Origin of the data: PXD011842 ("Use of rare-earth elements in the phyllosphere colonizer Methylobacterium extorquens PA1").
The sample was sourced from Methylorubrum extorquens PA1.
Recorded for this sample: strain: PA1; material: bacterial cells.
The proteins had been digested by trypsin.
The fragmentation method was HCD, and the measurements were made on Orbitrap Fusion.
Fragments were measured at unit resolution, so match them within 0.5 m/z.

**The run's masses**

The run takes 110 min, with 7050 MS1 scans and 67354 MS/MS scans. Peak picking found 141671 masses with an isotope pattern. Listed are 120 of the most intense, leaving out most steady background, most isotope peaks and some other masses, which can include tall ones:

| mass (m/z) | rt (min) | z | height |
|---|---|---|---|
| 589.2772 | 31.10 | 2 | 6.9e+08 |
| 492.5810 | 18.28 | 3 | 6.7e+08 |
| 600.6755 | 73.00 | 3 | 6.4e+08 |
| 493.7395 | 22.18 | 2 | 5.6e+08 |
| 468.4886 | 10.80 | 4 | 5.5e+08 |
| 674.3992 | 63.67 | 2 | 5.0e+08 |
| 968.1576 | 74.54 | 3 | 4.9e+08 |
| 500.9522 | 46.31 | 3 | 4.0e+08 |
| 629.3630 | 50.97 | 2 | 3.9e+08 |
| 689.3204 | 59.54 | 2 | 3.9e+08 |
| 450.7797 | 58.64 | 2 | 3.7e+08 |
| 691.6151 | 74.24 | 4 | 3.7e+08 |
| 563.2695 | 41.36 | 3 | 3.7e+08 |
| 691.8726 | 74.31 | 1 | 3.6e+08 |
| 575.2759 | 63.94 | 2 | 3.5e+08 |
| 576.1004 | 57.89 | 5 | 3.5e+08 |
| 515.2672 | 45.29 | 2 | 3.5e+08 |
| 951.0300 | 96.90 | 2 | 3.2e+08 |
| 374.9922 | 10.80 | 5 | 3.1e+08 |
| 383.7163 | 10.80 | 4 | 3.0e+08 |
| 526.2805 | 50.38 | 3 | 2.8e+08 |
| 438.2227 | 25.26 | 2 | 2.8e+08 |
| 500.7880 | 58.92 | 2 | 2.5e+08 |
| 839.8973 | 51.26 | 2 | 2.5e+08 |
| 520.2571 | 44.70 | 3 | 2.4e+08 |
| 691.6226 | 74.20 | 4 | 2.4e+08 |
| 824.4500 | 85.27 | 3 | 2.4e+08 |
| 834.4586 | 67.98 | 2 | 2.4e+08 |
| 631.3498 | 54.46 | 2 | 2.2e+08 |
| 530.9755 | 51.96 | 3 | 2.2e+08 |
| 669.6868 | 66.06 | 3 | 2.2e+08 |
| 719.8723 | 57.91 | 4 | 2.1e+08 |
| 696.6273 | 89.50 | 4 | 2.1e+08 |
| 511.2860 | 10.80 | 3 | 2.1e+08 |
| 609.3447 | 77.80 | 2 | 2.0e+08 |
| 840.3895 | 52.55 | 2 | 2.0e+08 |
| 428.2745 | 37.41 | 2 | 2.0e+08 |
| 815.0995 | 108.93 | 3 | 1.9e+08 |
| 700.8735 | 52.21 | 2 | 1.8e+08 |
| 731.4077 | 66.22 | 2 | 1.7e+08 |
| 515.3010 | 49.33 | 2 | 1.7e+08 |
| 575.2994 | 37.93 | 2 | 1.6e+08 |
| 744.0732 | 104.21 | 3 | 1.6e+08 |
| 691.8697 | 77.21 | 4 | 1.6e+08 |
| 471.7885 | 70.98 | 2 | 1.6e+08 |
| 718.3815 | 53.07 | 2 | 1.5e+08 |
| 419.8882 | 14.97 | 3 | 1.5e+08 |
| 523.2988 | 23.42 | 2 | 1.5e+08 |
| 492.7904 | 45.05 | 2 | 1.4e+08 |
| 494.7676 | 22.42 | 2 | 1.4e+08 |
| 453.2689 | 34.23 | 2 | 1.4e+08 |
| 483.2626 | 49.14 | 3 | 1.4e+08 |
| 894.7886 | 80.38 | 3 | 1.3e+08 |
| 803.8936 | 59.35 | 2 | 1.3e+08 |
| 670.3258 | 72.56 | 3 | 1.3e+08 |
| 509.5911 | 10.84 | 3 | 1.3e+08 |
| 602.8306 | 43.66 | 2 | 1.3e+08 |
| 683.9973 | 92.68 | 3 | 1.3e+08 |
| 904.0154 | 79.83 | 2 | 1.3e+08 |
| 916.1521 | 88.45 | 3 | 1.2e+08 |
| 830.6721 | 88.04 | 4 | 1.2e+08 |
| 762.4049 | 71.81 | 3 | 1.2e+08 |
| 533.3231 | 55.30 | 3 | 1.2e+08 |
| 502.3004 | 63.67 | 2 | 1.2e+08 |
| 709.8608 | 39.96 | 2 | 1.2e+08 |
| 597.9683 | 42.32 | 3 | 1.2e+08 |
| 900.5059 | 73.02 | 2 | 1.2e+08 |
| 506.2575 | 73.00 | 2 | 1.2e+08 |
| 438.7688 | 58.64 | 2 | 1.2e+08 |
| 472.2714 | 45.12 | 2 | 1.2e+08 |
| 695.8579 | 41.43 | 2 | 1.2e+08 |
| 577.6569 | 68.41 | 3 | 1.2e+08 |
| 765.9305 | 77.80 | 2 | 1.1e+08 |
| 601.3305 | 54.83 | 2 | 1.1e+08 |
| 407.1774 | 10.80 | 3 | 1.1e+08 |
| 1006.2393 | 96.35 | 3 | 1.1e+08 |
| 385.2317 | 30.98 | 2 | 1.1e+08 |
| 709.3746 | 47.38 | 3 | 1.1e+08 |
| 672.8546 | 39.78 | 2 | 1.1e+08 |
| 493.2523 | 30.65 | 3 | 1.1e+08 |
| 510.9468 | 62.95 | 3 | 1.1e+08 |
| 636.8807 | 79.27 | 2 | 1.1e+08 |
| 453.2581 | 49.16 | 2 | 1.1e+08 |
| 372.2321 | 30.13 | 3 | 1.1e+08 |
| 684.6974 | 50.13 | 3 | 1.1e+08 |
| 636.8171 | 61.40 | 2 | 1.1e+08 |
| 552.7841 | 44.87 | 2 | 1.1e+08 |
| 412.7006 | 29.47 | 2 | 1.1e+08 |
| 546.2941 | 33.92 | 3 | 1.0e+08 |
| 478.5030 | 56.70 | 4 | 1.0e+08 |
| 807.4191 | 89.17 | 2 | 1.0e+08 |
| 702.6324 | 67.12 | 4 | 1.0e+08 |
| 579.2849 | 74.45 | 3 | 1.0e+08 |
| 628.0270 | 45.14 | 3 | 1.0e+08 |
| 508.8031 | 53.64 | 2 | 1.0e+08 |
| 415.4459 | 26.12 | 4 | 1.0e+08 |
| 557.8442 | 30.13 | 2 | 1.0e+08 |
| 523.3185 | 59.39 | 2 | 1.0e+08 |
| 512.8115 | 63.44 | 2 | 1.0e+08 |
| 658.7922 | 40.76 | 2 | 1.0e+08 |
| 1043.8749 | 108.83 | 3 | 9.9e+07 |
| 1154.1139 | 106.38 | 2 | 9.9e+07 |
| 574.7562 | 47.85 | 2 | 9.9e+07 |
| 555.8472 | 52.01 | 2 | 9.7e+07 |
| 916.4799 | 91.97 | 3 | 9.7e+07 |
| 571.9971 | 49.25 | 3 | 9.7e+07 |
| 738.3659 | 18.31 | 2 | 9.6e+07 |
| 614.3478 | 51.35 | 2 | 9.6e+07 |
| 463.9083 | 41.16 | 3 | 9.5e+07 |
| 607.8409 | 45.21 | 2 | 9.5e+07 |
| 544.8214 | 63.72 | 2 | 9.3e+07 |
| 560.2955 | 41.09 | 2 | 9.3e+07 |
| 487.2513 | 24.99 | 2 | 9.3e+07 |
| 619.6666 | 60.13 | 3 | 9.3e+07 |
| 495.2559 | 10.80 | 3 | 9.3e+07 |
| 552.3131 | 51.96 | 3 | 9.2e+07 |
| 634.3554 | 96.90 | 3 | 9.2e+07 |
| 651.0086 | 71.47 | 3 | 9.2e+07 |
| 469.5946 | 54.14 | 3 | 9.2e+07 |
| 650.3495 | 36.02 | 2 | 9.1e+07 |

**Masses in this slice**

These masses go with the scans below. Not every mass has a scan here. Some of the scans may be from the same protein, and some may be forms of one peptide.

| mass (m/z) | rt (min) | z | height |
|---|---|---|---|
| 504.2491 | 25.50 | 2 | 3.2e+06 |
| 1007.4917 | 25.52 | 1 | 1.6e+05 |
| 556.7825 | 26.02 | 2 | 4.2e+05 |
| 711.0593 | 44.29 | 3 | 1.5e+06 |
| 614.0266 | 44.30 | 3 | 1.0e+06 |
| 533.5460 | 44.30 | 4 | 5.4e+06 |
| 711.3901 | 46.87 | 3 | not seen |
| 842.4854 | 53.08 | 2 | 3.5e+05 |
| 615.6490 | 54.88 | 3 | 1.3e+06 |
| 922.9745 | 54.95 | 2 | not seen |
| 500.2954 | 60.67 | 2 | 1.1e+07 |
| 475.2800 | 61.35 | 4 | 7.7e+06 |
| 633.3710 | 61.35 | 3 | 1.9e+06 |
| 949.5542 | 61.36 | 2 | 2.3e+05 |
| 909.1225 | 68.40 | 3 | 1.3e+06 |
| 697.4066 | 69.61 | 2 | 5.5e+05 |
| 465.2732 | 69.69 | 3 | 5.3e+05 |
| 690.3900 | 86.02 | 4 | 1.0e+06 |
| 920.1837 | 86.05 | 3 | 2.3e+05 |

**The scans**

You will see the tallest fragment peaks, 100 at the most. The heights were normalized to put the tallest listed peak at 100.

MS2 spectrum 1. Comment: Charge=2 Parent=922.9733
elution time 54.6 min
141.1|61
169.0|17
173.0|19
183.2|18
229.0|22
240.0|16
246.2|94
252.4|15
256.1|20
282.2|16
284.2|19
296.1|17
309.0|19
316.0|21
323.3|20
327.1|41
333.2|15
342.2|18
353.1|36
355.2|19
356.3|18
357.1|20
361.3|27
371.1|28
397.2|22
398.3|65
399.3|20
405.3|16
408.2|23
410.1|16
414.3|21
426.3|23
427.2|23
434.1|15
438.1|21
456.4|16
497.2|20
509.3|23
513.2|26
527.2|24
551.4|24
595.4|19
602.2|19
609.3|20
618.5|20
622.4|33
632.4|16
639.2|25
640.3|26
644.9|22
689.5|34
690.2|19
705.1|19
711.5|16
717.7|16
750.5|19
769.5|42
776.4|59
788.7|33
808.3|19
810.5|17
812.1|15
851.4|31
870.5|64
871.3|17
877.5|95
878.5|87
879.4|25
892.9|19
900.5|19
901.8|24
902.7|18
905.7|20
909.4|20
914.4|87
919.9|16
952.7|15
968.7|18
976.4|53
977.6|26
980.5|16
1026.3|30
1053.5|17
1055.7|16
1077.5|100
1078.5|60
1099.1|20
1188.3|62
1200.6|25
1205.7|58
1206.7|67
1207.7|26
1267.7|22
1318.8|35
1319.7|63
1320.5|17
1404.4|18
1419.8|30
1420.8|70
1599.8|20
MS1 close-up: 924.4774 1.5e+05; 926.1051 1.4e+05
Best hit: APTGVTLQTVTSGAAEDAR
Estimated confidence: confident
From: Methylmalonyl-CoA mutase, large subunit (Mchl_0334, B7KYZ8, Methylorubrum extorquens)
What each peak is: 246.2 = y2 | 361.3 = y3 | 632.4 = y6 | 689.5 = y7 | 776.4 = y8 | 877.5 = y9 | 976.4 = y10 | 1077.5 = y11 | 1205.7 = y12 | 1318.8 = y13 | 1419.8 = y14 | 788.7 = y16^2+ | 169.0 = b2 | 327.1 = b4 | 426.3 = b5 | 527.2 = b6 | 640.3 = b7 | 968.7 = b10 | 1599.8 = b17 | 408.2 = b5-18 | 509.3 = b6-18 | 622.4 = b7-18 | 750.5 = b8-18 | 851.4 = b9-18 | 1267.7 = b14-17 | 141.1 = a2 | 398.3 = a5 | 914.4 = precursor-18^2+ | 1078.5 = y11 M+1

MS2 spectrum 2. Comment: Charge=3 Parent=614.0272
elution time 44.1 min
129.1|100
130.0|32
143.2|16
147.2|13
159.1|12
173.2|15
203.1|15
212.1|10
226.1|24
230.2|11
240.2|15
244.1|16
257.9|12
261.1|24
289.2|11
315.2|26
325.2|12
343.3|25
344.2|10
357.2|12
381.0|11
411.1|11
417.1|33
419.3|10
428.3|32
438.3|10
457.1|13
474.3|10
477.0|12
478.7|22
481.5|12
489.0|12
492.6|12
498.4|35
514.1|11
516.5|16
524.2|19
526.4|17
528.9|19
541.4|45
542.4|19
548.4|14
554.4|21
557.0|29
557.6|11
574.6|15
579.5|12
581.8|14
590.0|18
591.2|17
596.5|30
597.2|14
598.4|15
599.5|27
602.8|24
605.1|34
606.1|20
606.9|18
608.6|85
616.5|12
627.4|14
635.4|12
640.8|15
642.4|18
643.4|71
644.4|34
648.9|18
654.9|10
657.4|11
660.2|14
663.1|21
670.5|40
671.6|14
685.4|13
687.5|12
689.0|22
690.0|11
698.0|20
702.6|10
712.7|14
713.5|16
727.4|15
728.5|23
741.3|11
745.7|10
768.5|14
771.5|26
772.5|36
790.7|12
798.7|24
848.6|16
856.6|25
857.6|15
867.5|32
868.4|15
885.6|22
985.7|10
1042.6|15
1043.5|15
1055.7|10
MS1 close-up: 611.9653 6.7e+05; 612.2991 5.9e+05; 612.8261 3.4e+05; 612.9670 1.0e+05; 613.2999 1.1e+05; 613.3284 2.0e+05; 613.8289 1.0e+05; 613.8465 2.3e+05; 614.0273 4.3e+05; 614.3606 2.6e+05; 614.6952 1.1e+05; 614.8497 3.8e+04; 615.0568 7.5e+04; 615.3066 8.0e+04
Best hit: RISAIEKGEQIVVGVNK
Estimated confidence: confident
From: Methylmalonyl-CoA mutase, large subunit (Mchl_0334, B7KYZ8, Methylorubrum extorquens)
What each peak is: 147.2 = y1 | 261.1 = y2 | 417.1 = y4 | 516.5 = y5 | 728.5 = y7 | 856.6 = y8 | 985.7 = y9 | 1042.6 = y10 | 357.2 = b3 | 541.4 = b5 | 670.5 = b6 | 557.0 = b10^2+ | 663.1 = b12^2+ | 712.7 = b13^2+ | 790.7 = b15^2+ | 498.4 = y5-18 | 129.1 = a1 or y1-18 | 428.3 = b4 or b8^2+ | 542.4 = b5 M+1 | 671.6 = b6 M+1 | 857.6 = y8 M+1

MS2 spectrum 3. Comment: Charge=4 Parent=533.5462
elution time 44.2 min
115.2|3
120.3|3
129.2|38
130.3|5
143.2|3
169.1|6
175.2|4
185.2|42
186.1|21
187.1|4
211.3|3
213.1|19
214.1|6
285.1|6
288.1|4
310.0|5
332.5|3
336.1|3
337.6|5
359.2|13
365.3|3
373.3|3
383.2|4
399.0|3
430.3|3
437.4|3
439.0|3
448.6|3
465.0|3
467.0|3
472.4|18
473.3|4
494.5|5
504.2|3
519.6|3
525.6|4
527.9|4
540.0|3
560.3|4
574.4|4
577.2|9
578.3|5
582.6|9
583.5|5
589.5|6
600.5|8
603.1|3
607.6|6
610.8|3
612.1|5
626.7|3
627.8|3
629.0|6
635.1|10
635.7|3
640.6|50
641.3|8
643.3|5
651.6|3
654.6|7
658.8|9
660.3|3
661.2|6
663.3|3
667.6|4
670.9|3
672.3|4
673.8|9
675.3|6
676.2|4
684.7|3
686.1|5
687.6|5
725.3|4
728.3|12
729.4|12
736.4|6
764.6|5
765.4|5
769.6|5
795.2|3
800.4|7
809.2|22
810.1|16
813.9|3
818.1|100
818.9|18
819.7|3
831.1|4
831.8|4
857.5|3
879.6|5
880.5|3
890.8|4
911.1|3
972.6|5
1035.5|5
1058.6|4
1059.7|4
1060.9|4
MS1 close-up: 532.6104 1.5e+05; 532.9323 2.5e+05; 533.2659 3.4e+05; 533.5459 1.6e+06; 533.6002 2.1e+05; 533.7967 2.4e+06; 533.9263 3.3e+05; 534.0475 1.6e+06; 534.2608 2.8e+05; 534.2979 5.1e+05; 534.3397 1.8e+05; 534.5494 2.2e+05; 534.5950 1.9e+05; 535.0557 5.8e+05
Best hit: LVVGKPGLDGHSNGAEQIALR
Estimated confidence: confident
From: Methylmalonyl-CoA mutase, large subunit (Mchl_0334, B7KYZ8, Methylorubrum extorquens)
What each peak is: 175.2 = y1 | 288.1 = y2 | 359.2 = y3 | 472.4 = y4 | 600.5 = y5 | 800.4 = y7 | 857.5 = y8 | 1058.6 = y10 | 818.1 = y16^2+ | 640.6 = y19^3+ | 673.8 = y20^3+ | 213.1 = b2 | 764.6 = b8 | 879.6 = b9 | 185.2 = a2 | 809.2 = y16-18^2+ or y16-17^2+ | 473.3 = y4 M+1 | 880.5 = b9 M+1

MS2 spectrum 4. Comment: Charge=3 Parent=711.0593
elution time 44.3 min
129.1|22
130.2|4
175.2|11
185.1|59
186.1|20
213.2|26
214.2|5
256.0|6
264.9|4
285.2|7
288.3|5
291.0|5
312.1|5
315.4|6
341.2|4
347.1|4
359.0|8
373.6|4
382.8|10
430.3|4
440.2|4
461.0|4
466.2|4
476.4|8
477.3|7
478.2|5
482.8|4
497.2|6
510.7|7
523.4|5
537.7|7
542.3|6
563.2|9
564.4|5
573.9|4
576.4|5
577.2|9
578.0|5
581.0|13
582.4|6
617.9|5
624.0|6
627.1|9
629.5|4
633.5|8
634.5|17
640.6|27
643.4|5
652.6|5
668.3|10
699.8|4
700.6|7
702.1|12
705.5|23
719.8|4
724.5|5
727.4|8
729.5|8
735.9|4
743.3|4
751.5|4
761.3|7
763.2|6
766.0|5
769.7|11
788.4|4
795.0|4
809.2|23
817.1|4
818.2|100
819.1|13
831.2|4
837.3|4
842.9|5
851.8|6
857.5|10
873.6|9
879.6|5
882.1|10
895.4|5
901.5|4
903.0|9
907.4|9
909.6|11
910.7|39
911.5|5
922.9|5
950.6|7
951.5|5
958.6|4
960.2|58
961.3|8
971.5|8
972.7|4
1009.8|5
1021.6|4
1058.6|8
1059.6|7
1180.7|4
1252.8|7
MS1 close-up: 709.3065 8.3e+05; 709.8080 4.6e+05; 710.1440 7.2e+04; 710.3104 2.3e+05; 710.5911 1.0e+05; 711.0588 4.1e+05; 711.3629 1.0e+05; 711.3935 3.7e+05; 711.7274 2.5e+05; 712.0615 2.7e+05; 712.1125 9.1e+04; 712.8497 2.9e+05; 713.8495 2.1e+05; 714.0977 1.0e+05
Same neutral mass as scan 3, at another charge and at about the same time. Recurring here: scan 3's b2, b9, y1, y2, y8, y10, y16^2+ and y19^3+.
Best hit: LVVGKPGLDGHSNGAEQIALR
Estimated confidence: confident
From: Methylmalonyl-CoA mutase, large subunit (Mchl_0334, B7KYZ8, Methylorubrum extorquens)
What each peak is: 175.2 = y1 | 288.3 = y2 | 729.5 = y6 | 857.5 = y8 | 971.5 = y9 | 1058.6 = y10 | 1252.8 = y12 | 627.1 = y12^2+ | 769.7 = y15^2+ | 818.2 = y16^2+ | 882.1 = y17^2+ | 910.7 = y18^2+ | 960.2 = y19^2+ | 640.6 = y19^3+ | 213.2 = b2 | 312.1 = b3 | 382.8 = b8^2+ | 879.6 = b9 | 581.0 = b12^2+ | 702.1 = b15^2+ | 576.4 = b6-18 | 185.1 = a2 | 634.5 = b7-17 or y19-18^3+ | 705.5 = precursor-18^3+ | 972.7 = y9 M+1

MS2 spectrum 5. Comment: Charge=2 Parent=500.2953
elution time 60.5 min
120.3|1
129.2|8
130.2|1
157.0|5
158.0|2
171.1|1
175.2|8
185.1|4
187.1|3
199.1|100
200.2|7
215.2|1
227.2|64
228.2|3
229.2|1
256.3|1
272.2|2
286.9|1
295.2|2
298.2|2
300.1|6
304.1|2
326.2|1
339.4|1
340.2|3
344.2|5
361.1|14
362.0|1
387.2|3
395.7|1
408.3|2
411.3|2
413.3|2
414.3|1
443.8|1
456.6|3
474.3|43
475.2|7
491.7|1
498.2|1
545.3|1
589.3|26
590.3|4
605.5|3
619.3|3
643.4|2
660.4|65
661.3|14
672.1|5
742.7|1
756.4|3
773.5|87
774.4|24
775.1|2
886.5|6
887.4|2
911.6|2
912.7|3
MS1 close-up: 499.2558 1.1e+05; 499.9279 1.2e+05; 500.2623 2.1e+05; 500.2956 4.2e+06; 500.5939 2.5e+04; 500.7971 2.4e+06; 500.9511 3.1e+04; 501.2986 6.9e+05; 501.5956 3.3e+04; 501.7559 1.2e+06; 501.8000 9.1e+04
Best hit: LLIADLGER
Estimated confidence: confident
From: Methylmalonyl-CoA mutase, large subunit (Mchl_0334, B7KYZ8, Methylorubrum extorquens)
What each peak is: 175.2 = y1 | 361.1 = y3 | 474.3 = y4 | 589.3 = y5 | 295.2 = y5^2+ | 660.4 = y6 | 773.5 = y7 | 387.2 = y7^2+ | 886.5 = y8 | 227.2 = b2 | 340.2 = b3 | 411.3 = b4 | 344.2 = y3-17 | 643.4 = y6-17 | 756.4 = y7-17 | 199.1 = a2 | 362.0 = y3 M+1 | 475.2 = y4 M+1 | 590.3 = y5 M+1 | 661.3 = y6 M+1 | 774.4 = y7 M+1 | 887.4 = y8 M+1

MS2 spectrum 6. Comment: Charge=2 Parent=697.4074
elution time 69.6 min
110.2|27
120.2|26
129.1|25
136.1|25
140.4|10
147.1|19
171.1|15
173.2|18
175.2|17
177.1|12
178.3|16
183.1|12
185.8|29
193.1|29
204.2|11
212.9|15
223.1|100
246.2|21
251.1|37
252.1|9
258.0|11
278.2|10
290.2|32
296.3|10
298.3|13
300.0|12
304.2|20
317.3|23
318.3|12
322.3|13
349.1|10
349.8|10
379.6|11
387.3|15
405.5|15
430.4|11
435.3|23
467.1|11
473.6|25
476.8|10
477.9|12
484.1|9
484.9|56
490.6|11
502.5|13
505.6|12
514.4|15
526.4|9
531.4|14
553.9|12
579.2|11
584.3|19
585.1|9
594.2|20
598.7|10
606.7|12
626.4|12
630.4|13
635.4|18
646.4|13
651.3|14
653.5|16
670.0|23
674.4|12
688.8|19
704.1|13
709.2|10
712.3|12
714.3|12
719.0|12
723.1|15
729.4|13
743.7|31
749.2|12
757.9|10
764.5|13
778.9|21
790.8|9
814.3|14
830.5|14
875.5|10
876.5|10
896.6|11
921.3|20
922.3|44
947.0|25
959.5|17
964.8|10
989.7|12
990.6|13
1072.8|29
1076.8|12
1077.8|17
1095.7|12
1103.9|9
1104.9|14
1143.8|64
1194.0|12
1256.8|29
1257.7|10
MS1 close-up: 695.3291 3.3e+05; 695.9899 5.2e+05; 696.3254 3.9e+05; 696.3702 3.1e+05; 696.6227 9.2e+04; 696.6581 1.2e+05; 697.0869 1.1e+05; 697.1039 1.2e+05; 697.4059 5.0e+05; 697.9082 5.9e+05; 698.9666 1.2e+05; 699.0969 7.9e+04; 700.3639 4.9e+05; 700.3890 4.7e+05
Best hit: HIALEEAVTLLGK
Estimated confidence: confident
From: Peptidase M22, glycoprotease (tsaB, A0A1S1P4W6, Methylorubrum extorquens)
What each peak is: 147.1 = y1 | 204.2 = y2 | 317.3 = y3 | 430.4 = y4 | 531.4 = y5 | 630.4 = y6 | 830.5 = y8 | 959.5 = y9 | 1143.8 = y11 | 1256.8 = y12 | 251.1 = b2 | 322.3 = b3 | 435.3 = b4 | 764.5 = b7 | 514.4 = y5-17 | 304.2 = b3-18 | 223.1 = a2 | 1257.7 = y12 M+1

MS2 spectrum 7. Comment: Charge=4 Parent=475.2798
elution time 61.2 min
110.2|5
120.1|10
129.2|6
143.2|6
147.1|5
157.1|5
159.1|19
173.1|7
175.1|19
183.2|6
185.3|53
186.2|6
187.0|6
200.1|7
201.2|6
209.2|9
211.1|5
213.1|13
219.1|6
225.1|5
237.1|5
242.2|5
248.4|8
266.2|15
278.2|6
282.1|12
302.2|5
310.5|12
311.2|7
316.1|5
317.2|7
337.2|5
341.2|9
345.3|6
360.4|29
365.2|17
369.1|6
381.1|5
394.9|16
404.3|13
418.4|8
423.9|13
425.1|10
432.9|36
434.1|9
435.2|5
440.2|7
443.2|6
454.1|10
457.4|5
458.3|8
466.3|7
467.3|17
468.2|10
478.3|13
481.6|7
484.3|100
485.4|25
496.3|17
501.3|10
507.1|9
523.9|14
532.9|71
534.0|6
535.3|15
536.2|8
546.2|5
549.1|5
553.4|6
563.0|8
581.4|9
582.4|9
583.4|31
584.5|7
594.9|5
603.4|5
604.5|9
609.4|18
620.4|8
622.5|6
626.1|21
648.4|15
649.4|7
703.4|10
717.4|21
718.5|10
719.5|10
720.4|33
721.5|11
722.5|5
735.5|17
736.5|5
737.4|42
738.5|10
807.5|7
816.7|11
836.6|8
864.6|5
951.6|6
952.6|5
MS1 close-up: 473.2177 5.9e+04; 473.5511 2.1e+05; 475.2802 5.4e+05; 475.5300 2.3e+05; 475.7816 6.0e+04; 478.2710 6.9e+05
Best hit: GAHVIGLSVLSGSHVPLVR
Estimated confidence: confident
From: Methylmalonyl-CoA mutase, large subunit (Mchl_0334, B7KYZ8, Methylorubrum extorquens)
What each peak is: 175.1 = y1 | 484.3 = y4 | 583.4 = y5 | 720.4 = y6 | 807.5 = y7 | 404.3 = y7^2+ | 864.6 = y8 | 432.9 = y8^2+ | 951.6 = y9 | 532.9 = y10^2+ | 582.4 = y11^2+ | 626.1 = y12^2+ | 129.2 = b2 | 266.2 = b3 | 365.2 = b4 | 478.3 = b5 | 535.3 = b6 | 648.4 = b7 | 735.5 = b8 | 157.1 = y1-18 | 703.4 = y6-17 | 717.4 = b8-18 | 620.4 = a7 | 467.3 = y4-17 or y9-18^2+ | 485.4 = y4 M+1 | 584.5 = y5 M+1 | 649.4 = b7 M+1 | 718.5 = b8-18 M+1 | 721.5 = y6 M+1 | 736.5 = b8 M+1 | 952.6 = y9 M+1

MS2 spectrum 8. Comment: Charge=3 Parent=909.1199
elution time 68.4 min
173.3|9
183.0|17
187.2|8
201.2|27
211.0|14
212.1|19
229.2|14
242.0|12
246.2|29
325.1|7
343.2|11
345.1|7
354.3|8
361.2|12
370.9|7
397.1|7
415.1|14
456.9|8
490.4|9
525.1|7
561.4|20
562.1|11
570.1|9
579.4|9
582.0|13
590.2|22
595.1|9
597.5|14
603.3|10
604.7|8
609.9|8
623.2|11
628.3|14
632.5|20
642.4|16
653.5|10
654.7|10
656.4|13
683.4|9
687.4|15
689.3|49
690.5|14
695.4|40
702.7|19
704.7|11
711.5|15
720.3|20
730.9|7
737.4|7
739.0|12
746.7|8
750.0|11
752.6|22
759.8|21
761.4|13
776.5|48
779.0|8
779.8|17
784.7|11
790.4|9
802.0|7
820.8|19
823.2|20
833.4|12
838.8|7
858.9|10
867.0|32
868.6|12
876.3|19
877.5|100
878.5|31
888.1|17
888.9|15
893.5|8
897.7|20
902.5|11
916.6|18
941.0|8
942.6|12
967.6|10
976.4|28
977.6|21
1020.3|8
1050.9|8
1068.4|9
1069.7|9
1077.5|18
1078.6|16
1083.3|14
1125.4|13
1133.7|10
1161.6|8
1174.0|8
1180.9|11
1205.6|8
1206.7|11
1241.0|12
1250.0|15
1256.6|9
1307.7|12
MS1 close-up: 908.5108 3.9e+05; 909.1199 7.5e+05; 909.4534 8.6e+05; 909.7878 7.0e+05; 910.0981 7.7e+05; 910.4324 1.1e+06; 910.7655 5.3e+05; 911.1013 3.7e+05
Compared with scan 1, this peptide measures about 880.41 Da heavier. Shared peaks include that scan's y3, y6, y7, y8, y9, y10, y11 and y12.
Best hit: EVFGEYRAPTGVTLQTVTSGAAEDAR
Estimated confidence: confident
From: Methylmalonyl-CoA mutase, large subunit (Mchl_0334, B7KYZ8, Methylorubrum extorquens)
What each peak is: 246.2 = y2 | 361.2 = y3 | 490.4 = y4 | 561.4 = y5 | 632.5 = y6 | 689.3 = y7 | 345.1 = y7^2+ | 776.5 = y8 | 877.5 = y9 | 976.4 = y10 | 1077.5 = y11 | 1205.6 = y12 | 838.8 = y17^2+ | 229.2 = b2 | 704.7 = b13^2+ | 343.2 = y3-18 | 695.4 = b13-18^2+ | 201.2 = a2 | 690.5 = y7 M+1 | 878.5 = y9 M+1 | 977.6 = y10 M+1

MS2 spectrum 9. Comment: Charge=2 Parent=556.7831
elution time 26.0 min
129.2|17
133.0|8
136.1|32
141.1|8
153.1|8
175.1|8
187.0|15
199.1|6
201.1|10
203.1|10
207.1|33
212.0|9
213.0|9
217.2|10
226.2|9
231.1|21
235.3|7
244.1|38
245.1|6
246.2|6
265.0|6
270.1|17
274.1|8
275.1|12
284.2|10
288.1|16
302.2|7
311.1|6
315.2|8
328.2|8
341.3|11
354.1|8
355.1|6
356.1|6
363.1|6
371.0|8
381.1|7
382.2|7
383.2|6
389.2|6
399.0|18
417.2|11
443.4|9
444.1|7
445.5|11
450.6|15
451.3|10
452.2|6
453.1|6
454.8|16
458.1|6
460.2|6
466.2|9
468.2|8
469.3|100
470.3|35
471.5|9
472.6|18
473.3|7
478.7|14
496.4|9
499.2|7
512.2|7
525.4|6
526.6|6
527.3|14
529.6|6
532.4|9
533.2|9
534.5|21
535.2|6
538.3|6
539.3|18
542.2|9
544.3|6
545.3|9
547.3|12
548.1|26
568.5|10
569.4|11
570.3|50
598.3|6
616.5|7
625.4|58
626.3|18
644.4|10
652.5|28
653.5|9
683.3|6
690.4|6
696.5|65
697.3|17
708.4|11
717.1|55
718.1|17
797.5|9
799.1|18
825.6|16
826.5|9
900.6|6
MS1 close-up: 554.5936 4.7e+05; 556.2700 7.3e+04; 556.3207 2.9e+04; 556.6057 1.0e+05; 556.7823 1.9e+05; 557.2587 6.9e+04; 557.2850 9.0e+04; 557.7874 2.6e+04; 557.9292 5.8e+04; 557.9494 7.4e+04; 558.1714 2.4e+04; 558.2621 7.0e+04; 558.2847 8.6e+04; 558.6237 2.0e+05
Best hit: ADTEAGVPGAPK
Estimated confidence: confident
From: Methylmalonyl-CoA mutase, large subunit (Mchl_0334, B7KYZ8, Methylorubrum extorquens)
What each peak is: 244.1 = y2 | 315.2 = y3 | 469.3 = y5 | 568.5 = y6 | 625.4 = y7 | 696.5 = y8 | 825.6 = y9 | 187.0 = b2 | 288.1 = b3 | 417.2 = b4 | 545.3 = b6 | 644.4 = b7 | 226.2 = y2-18 | 354.1 = y4-18 | 451.3 = y5-18 | 270.1 = b3-18 | 389.2 = a4 | 460.2 = a5 | 470.3 = y5 M+1 | 697.3 = y8 M+1 | 826.5 = y9 M+1

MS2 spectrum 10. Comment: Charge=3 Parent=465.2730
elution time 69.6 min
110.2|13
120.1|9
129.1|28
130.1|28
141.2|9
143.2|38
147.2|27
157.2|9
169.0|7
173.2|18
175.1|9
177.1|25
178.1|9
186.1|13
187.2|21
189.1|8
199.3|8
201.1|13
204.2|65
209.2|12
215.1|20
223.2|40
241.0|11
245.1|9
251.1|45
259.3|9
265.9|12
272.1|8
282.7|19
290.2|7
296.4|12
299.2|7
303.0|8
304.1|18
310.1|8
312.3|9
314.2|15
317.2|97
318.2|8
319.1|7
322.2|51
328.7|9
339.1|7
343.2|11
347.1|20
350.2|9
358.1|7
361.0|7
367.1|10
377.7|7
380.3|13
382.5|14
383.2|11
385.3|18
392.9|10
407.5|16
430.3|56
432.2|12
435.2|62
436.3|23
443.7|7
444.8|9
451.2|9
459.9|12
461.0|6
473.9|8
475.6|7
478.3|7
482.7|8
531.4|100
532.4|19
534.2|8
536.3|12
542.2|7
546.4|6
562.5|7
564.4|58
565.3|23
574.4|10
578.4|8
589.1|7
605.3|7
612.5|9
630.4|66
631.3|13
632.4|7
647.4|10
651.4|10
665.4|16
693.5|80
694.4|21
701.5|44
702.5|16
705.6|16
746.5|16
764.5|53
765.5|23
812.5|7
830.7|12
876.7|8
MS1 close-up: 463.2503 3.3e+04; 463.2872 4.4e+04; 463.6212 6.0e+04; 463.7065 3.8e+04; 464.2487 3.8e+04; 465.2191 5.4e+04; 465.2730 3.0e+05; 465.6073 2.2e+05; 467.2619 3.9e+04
Same neutral mass as scan 6, at another charge and at about the same time. Shared peaks include that scan's b4, b7, y1, y2, y3, y4, y5 and y6.
Best hit: HIALEEAVTLLGK
Estimated confidence: confident
From: Peptidase M22, glycoprotease (tsaB, A0A1S1P4W6, Methylorubrum extorquens)
What each peak is: 147.2 = y1 | 204.2 = y2 | 317.2 = y3 | 430.3 = y4 | 531.4 = y5 | 630.4 = y6 | 701.5 = y7 | 251.1 = b2 | 322.2 = b3 | 435.2 = b4 | 564.4 = b5 | 282.7 = b5^2+ | 693.5 = b6 | 347.1 = b6^2+ | 764.5 = b7 | 432.2 = b8^2+ | 129.1 = y1-18 | 130.1 = y1-17 | 186.1 = y2-18 | 187.2 = y2-17 | 299.2 = y3-18 | 812.5 = y8-18 | 546.4 = b5-18 | 473.9 = b9-18^2+ | 223.2 = a2 | 436.3 = b4 M+1 | 532.4 = y5 M+1 | 565.3 = b5 M+1 | 631.3 = y6 M+1 | 694.4 = b6 M+1 | 702.5 = y7 M+1 | 765.5 = b7 M+1

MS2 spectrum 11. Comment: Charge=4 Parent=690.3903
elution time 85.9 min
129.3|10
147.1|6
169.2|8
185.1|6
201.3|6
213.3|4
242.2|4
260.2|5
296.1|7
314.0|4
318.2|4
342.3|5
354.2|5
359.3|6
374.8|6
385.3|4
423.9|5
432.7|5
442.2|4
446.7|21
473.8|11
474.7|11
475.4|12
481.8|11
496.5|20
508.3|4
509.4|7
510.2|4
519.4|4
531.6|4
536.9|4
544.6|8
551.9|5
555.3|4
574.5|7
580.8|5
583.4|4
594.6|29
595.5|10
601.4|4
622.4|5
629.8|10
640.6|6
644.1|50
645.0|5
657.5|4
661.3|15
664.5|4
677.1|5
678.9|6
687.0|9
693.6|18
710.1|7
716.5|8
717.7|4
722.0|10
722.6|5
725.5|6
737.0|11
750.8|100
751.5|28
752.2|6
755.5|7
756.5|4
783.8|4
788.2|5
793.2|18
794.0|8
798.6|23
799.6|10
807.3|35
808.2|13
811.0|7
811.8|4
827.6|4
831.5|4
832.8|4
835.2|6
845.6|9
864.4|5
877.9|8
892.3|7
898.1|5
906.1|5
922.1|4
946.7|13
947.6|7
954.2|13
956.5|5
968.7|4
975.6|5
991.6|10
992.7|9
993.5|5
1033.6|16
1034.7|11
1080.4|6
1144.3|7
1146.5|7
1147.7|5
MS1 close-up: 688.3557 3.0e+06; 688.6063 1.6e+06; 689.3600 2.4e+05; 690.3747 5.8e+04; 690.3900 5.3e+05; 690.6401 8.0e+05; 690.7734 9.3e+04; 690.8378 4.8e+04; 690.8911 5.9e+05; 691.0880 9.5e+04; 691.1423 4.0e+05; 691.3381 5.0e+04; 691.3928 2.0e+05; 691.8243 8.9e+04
Best hit: LREAGLDHVPVVVGGIISTEDELVLK
Estimated confidence: confident
From: Methylmalonyl-CoA mutase, large subunit (Mchl_0334, B7KYZ8, Methylorubrum extorquens)
What each peak is: 147.1 = y1 | 260.2 = y2 | 359.3 = y3 | 601.4 = y5 | 716.5 = y6 | 845.6 = y7 | 946.7 = y8 | 473.8 = y8^2+ | 1033.6 = y9 | 737.0 = y14^2+ | 755.5 = b7 | 446.7 = b8^2+ | 991.6 = b9 | 496.5 = b9^2+ | 594.6 = b11^2+ | 644.1 = b12^2+ | 693.6 = b13^2+ | 722.0 = b14^2+ | 481.8 = b14^3+ | 750.8 = b15^2+ | 807.3 = b16^2+ | 129.3 = y1-18 | 509.4 = b5-18 | 717.7 = y6 M+1 | 756.5 = b7 M+1 | 947.6 = y8 M+1 | 1034.7 = y9 M+1

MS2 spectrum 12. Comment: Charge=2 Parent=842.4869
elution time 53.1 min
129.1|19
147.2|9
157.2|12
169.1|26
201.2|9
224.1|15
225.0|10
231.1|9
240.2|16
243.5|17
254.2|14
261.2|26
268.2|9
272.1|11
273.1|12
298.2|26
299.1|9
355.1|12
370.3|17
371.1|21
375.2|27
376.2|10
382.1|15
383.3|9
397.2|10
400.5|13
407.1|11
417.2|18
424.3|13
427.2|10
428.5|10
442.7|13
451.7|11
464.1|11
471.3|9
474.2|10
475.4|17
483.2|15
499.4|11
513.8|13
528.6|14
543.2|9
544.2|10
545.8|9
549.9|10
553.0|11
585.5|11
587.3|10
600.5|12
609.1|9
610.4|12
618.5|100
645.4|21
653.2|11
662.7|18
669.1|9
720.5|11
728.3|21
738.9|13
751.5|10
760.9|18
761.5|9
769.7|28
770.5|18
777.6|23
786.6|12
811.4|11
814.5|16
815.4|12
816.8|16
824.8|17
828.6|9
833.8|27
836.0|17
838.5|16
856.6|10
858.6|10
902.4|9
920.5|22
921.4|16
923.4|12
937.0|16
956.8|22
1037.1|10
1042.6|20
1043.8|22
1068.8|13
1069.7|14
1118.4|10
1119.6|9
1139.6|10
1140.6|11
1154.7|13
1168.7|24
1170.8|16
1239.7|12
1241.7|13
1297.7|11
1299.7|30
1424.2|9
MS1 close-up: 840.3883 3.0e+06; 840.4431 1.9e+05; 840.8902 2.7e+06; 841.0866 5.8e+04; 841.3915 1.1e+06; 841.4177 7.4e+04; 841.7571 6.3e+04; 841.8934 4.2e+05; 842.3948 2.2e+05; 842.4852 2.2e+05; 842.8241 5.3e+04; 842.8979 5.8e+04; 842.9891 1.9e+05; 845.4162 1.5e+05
Against scan 2, the neutral mass is about 156.10 Da lighter. Recurring here: scan 2's y1, y2, y4, y7, y8 and y10. Shifted by that mass: scan 2's b3 to 201.2 (b2 here).
Best hit: ISAIEKGEQIVVGVNK
Estimated confidence: confident
From: Methylmalonyl-CoA mutase, large subunit (Mchl_0334, B7KYZ8, Methylorubrum extorquens)
What each peak is: 147.2 = y1 | 261.2 = y2 | 417.2 = y4 | 728.3 = y7 | 856.6 = y8 | 1042.6 = y10 | 1299.7 = y12 | 201.2 = b2 | 272.1 = b3 | 1069.7 = b10 | 1168.7 = b11 | 129.1 = y1-18 | 254.2 = b3-18 | 811.4 = b8-17 | 833.8 = precursor-18^2+

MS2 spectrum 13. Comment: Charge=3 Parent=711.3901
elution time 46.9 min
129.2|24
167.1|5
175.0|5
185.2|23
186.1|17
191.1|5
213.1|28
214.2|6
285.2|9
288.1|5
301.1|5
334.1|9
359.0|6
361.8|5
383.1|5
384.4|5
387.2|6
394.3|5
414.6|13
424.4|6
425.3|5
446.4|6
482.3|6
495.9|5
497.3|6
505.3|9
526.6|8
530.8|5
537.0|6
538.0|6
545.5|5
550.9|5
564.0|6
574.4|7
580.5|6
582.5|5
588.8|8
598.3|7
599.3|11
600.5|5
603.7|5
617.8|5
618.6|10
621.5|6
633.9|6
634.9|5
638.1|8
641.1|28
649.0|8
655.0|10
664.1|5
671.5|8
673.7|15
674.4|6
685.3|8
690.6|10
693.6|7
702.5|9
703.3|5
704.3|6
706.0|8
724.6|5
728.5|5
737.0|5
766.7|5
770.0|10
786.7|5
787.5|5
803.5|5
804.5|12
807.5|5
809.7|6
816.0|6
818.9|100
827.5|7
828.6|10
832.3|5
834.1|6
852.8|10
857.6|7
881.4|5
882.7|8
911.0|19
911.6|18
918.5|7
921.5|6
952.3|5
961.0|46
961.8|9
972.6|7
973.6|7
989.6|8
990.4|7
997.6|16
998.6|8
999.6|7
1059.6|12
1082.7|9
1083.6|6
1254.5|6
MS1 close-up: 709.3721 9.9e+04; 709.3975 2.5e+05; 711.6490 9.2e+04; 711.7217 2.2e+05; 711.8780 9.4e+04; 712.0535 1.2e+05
Against scan 4, the neutral mass is about 0.99 Da heavier. Shared peaks include that scan's b2, b15^2+, y1, y2, y8, y15^2+ and y18^2+.
Best hit: LVVGKPGLDGHSN(deam)GAEQIALR
Estimated confidence: confident
From: Methylmalonyl-CoA mutase, large subunit (Mchl_0334, B7KYZ8, Methylorubrum extorquens)
What each peak is: 175.0 = y1 | 288.1 = y2 | 857.6 = y8 | 972.6 = y9 | 1059.6 = y10 | 599.3 = y11^2+ | 685.3 = y13^2+ | 770.0 = y15^2+ | 818.9 = y16^2+ | 882.7 = y17^2+ | 588.8 = y17^3+ | 911.0 = y18^2+ | 641.1 = y19^3+ | 213.1 = b2 | 497.3 = b5 | 702.5 = b15^2+ | 185.2 = a2 or b4^2+

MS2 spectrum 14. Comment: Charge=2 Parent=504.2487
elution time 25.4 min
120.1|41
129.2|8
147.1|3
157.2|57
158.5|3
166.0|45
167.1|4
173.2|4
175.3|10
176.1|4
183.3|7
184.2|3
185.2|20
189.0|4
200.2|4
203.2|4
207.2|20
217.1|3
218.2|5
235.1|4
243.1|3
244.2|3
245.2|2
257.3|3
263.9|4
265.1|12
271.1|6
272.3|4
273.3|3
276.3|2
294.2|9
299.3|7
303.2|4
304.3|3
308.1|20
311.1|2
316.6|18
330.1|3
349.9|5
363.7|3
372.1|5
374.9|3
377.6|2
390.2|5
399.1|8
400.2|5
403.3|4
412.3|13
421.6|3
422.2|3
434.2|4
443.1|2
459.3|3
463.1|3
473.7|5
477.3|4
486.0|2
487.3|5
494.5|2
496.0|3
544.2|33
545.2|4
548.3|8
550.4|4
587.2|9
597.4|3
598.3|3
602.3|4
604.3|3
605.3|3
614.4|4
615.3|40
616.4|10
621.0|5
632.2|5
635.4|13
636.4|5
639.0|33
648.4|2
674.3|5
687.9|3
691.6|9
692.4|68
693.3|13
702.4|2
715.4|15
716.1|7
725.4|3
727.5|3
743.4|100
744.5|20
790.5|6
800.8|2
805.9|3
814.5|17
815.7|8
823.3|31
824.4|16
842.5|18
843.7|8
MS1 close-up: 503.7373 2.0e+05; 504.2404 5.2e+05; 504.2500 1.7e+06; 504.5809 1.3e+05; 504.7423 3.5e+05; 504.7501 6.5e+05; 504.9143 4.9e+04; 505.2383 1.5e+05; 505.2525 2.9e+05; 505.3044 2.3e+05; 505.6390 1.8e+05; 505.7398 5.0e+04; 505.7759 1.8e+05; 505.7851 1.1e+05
Best hit: RNESGAQVF
Estimated confidence: confident
From: Methylmalonyl-CoA mutase, large subunit (Mchl_0334, B7KYZ8, Methylorubrum extorquens)
What each peak is: 166.0 = y1 | 265.1 = y2 | 271.1 = b2 | 487.3 = b4 | 544.2 = b5 | 615.3 = b6 | 308.1 = b6^2+ | 743.4 = b7 | 842.5 = b8 | 598.3 = b6-17 | 725.4 = b7-18 | 243.1 = a2 | 120.1 = F immonium | 545.2 = b5 M+1 | 616.4 = b6 M+1 | 744.5 = b7 M+1 | 843.7 = b8 M+1

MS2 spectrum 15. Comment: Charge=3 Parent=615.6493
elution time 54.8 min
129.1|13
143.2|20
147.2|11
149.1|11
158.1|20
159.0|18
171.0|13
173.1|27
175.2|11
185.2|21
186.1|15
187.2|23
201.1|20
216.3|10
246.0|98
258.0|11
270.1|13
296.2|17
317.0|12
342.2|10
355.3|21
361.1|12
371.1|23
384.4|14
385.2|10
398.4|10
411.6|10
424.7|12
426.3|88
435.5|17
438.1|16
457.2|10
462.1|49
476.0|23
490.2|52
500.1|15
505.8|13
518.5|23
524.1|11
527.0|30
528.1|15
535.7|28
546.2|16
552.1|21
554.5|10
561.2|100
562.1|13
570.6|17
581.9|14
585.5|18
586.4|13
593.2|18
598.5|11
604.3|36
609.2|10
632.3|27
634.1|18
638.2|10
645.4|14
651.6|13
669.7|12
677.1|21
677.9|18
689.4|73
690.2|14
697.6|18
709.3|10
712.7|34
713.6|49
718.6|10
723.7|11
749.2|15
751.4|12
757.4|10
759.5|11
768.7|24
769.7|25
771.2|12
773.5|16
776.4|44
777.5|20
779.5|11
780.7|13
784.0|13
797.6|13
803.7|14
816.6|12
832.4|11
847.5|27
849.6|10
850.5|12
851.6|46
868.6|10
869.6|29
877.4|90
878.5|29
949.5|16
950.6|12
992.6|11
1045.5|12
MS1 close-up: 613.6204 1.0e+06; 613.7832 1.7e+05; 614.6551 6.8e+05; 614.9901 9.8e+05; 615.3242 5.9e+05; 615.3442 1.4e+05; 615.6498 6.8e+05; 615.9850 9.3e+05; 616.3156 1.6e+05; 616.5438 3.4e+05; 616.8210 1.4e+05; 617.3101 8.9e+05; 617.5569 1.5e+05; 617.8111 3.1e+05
Same neutral mass as scan 1, in a different charge state and at about the same time. The peaks in common include scan 1's b5, y2, y6, y7, y8 and y9.
Best hit: APTGVTLQTVTSGAAEDAR
Estimated confidence: confident
From: Methylmalonyl-CoA mutase, large subunit (Mchl_0334, B7KYZ8, Methylorubrum extorquens)
What each peak is: 175.2 = y1 | 246.0 = y2 | 490.2 = y4 | 561.2 = y5 | 632.3 = y6 | 689.4 = y7 | 776.4 = y8 | 877.4 = y9 | 270.1 = b3 | 426.3 = b5 | 869.6 = b9 | 435.5 = b9^2+ | 158.1 = y1-17 | 562.1 = y5 M+1 | 690.2 = y7 M+1 | 777.5 = y8 M+1 | 878.5 = y9 M+1

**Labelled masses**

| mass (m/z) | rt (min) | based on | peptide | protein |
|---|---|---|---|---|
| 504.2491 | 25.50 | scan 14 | RNESGAQVF | Methylmalonyl-CoA mutase, large subunit (B7KYZ8) |
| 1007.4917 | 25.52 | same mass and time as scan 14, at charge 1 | RNESGAQVF | Methylmalonyl-CoA mutase, large subunit (B7KYZ8) |
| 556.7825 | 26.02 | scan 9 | ADTEAGVPGAPK | Methylmalonyl-CoA mutase, large subunit (B7KYZ8) |
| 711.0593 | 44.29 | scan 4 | LVVGKPGLDGHSNGAEQIALR | Methylmalonyl-CoA mutase, large subunit (B7KYZ8) |
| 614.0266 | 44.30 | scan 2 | RISAIEKGEQIVVGVNK | Methylmalonyl-CoA mutase, large subunit (B7KYZ8) |
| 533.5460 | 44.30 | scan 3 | LVVGKPGLDGHSNGAEQIALR | Methylmalonyl-CoA mutase, large subunit (B7KYZ8) |
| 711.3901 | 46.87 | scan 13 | LVVGKPGLDGHSN(deam)GAEQIALR | Methylmalonyl-CoA mutase, large subunit (B7KYZ8) |
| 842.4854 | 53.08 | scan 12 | ISAIEKGEQIVVGVNK | Methylmalonyl-CoA mutase, large subunit (B7KYZ8) |
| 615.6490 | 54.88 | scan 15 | APTGVTLQTVTSGAAEDAR | Methylmalonyl-CoA mutase, large subunit (B7KYZ8) |
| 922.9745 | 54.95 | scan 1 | APTGVTLQTVTSGAAEDAR | Methylmalonyl-CoA mutase, large subunit (B7KYZ8) |
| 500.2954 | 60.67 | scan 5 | LLIADLGER | Methylmalonyl-CoA mutase, large subunit (B7KYZ8) |
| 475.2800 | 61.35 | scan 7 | GAHVIGLSVLSGSHVPLVR | Methylmalonyl-CoA mutase, large subunit (B7KYZ8) |
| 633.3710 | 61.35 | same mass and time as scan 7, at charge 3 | GAHVIGLSVLSGSHVPLVR | Methylmalonyl-CoA mutase, large subunit (B7KYZ8) |
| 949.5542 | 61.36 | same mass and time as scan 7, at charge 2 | GAHVIGLSVLSGSHVPLVR | Methylmalonyl-CoA mutase, large subunit (B7KYZ8) |
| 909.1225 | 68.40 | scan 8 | EVFGEYRAPTGVTLQTVTSGAAEDAR | Methylmalonyl-CoA mutase, large subunit (B7KYZ8) |
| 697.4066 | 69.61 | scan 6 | HIALEEAVTLLGK | tsaB |
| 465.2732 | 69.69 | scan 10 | HIALEEAVTLLGK | tsaB |
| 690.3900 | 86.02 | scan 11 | LREAGLDHVPVVVGGIISTEDELVLK | Methylmalonyl-CoA mutase, large subunit (B7KYZ8) |
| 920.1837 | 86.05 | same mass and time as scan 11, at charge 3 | LREAGLDHVPVVVGGIISTEDELVLK | Methylmalonyl-CoA mutase, large subunit (B7KYZ8) |

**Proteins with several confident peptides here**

- Scans 1, 2, 3, 4, 5, 7, 8, 9, 11, 12, 13, 14 and 15: 10 peptides of Methylmalonyl-CoA mutase, large subunit (Mchl_0334, B7KYZ8, Methylorubrum extorquens). These scans cover residues 393-409, 492-526, 533-553, 581-599, 605-630 and 668-688 of its 688 residues.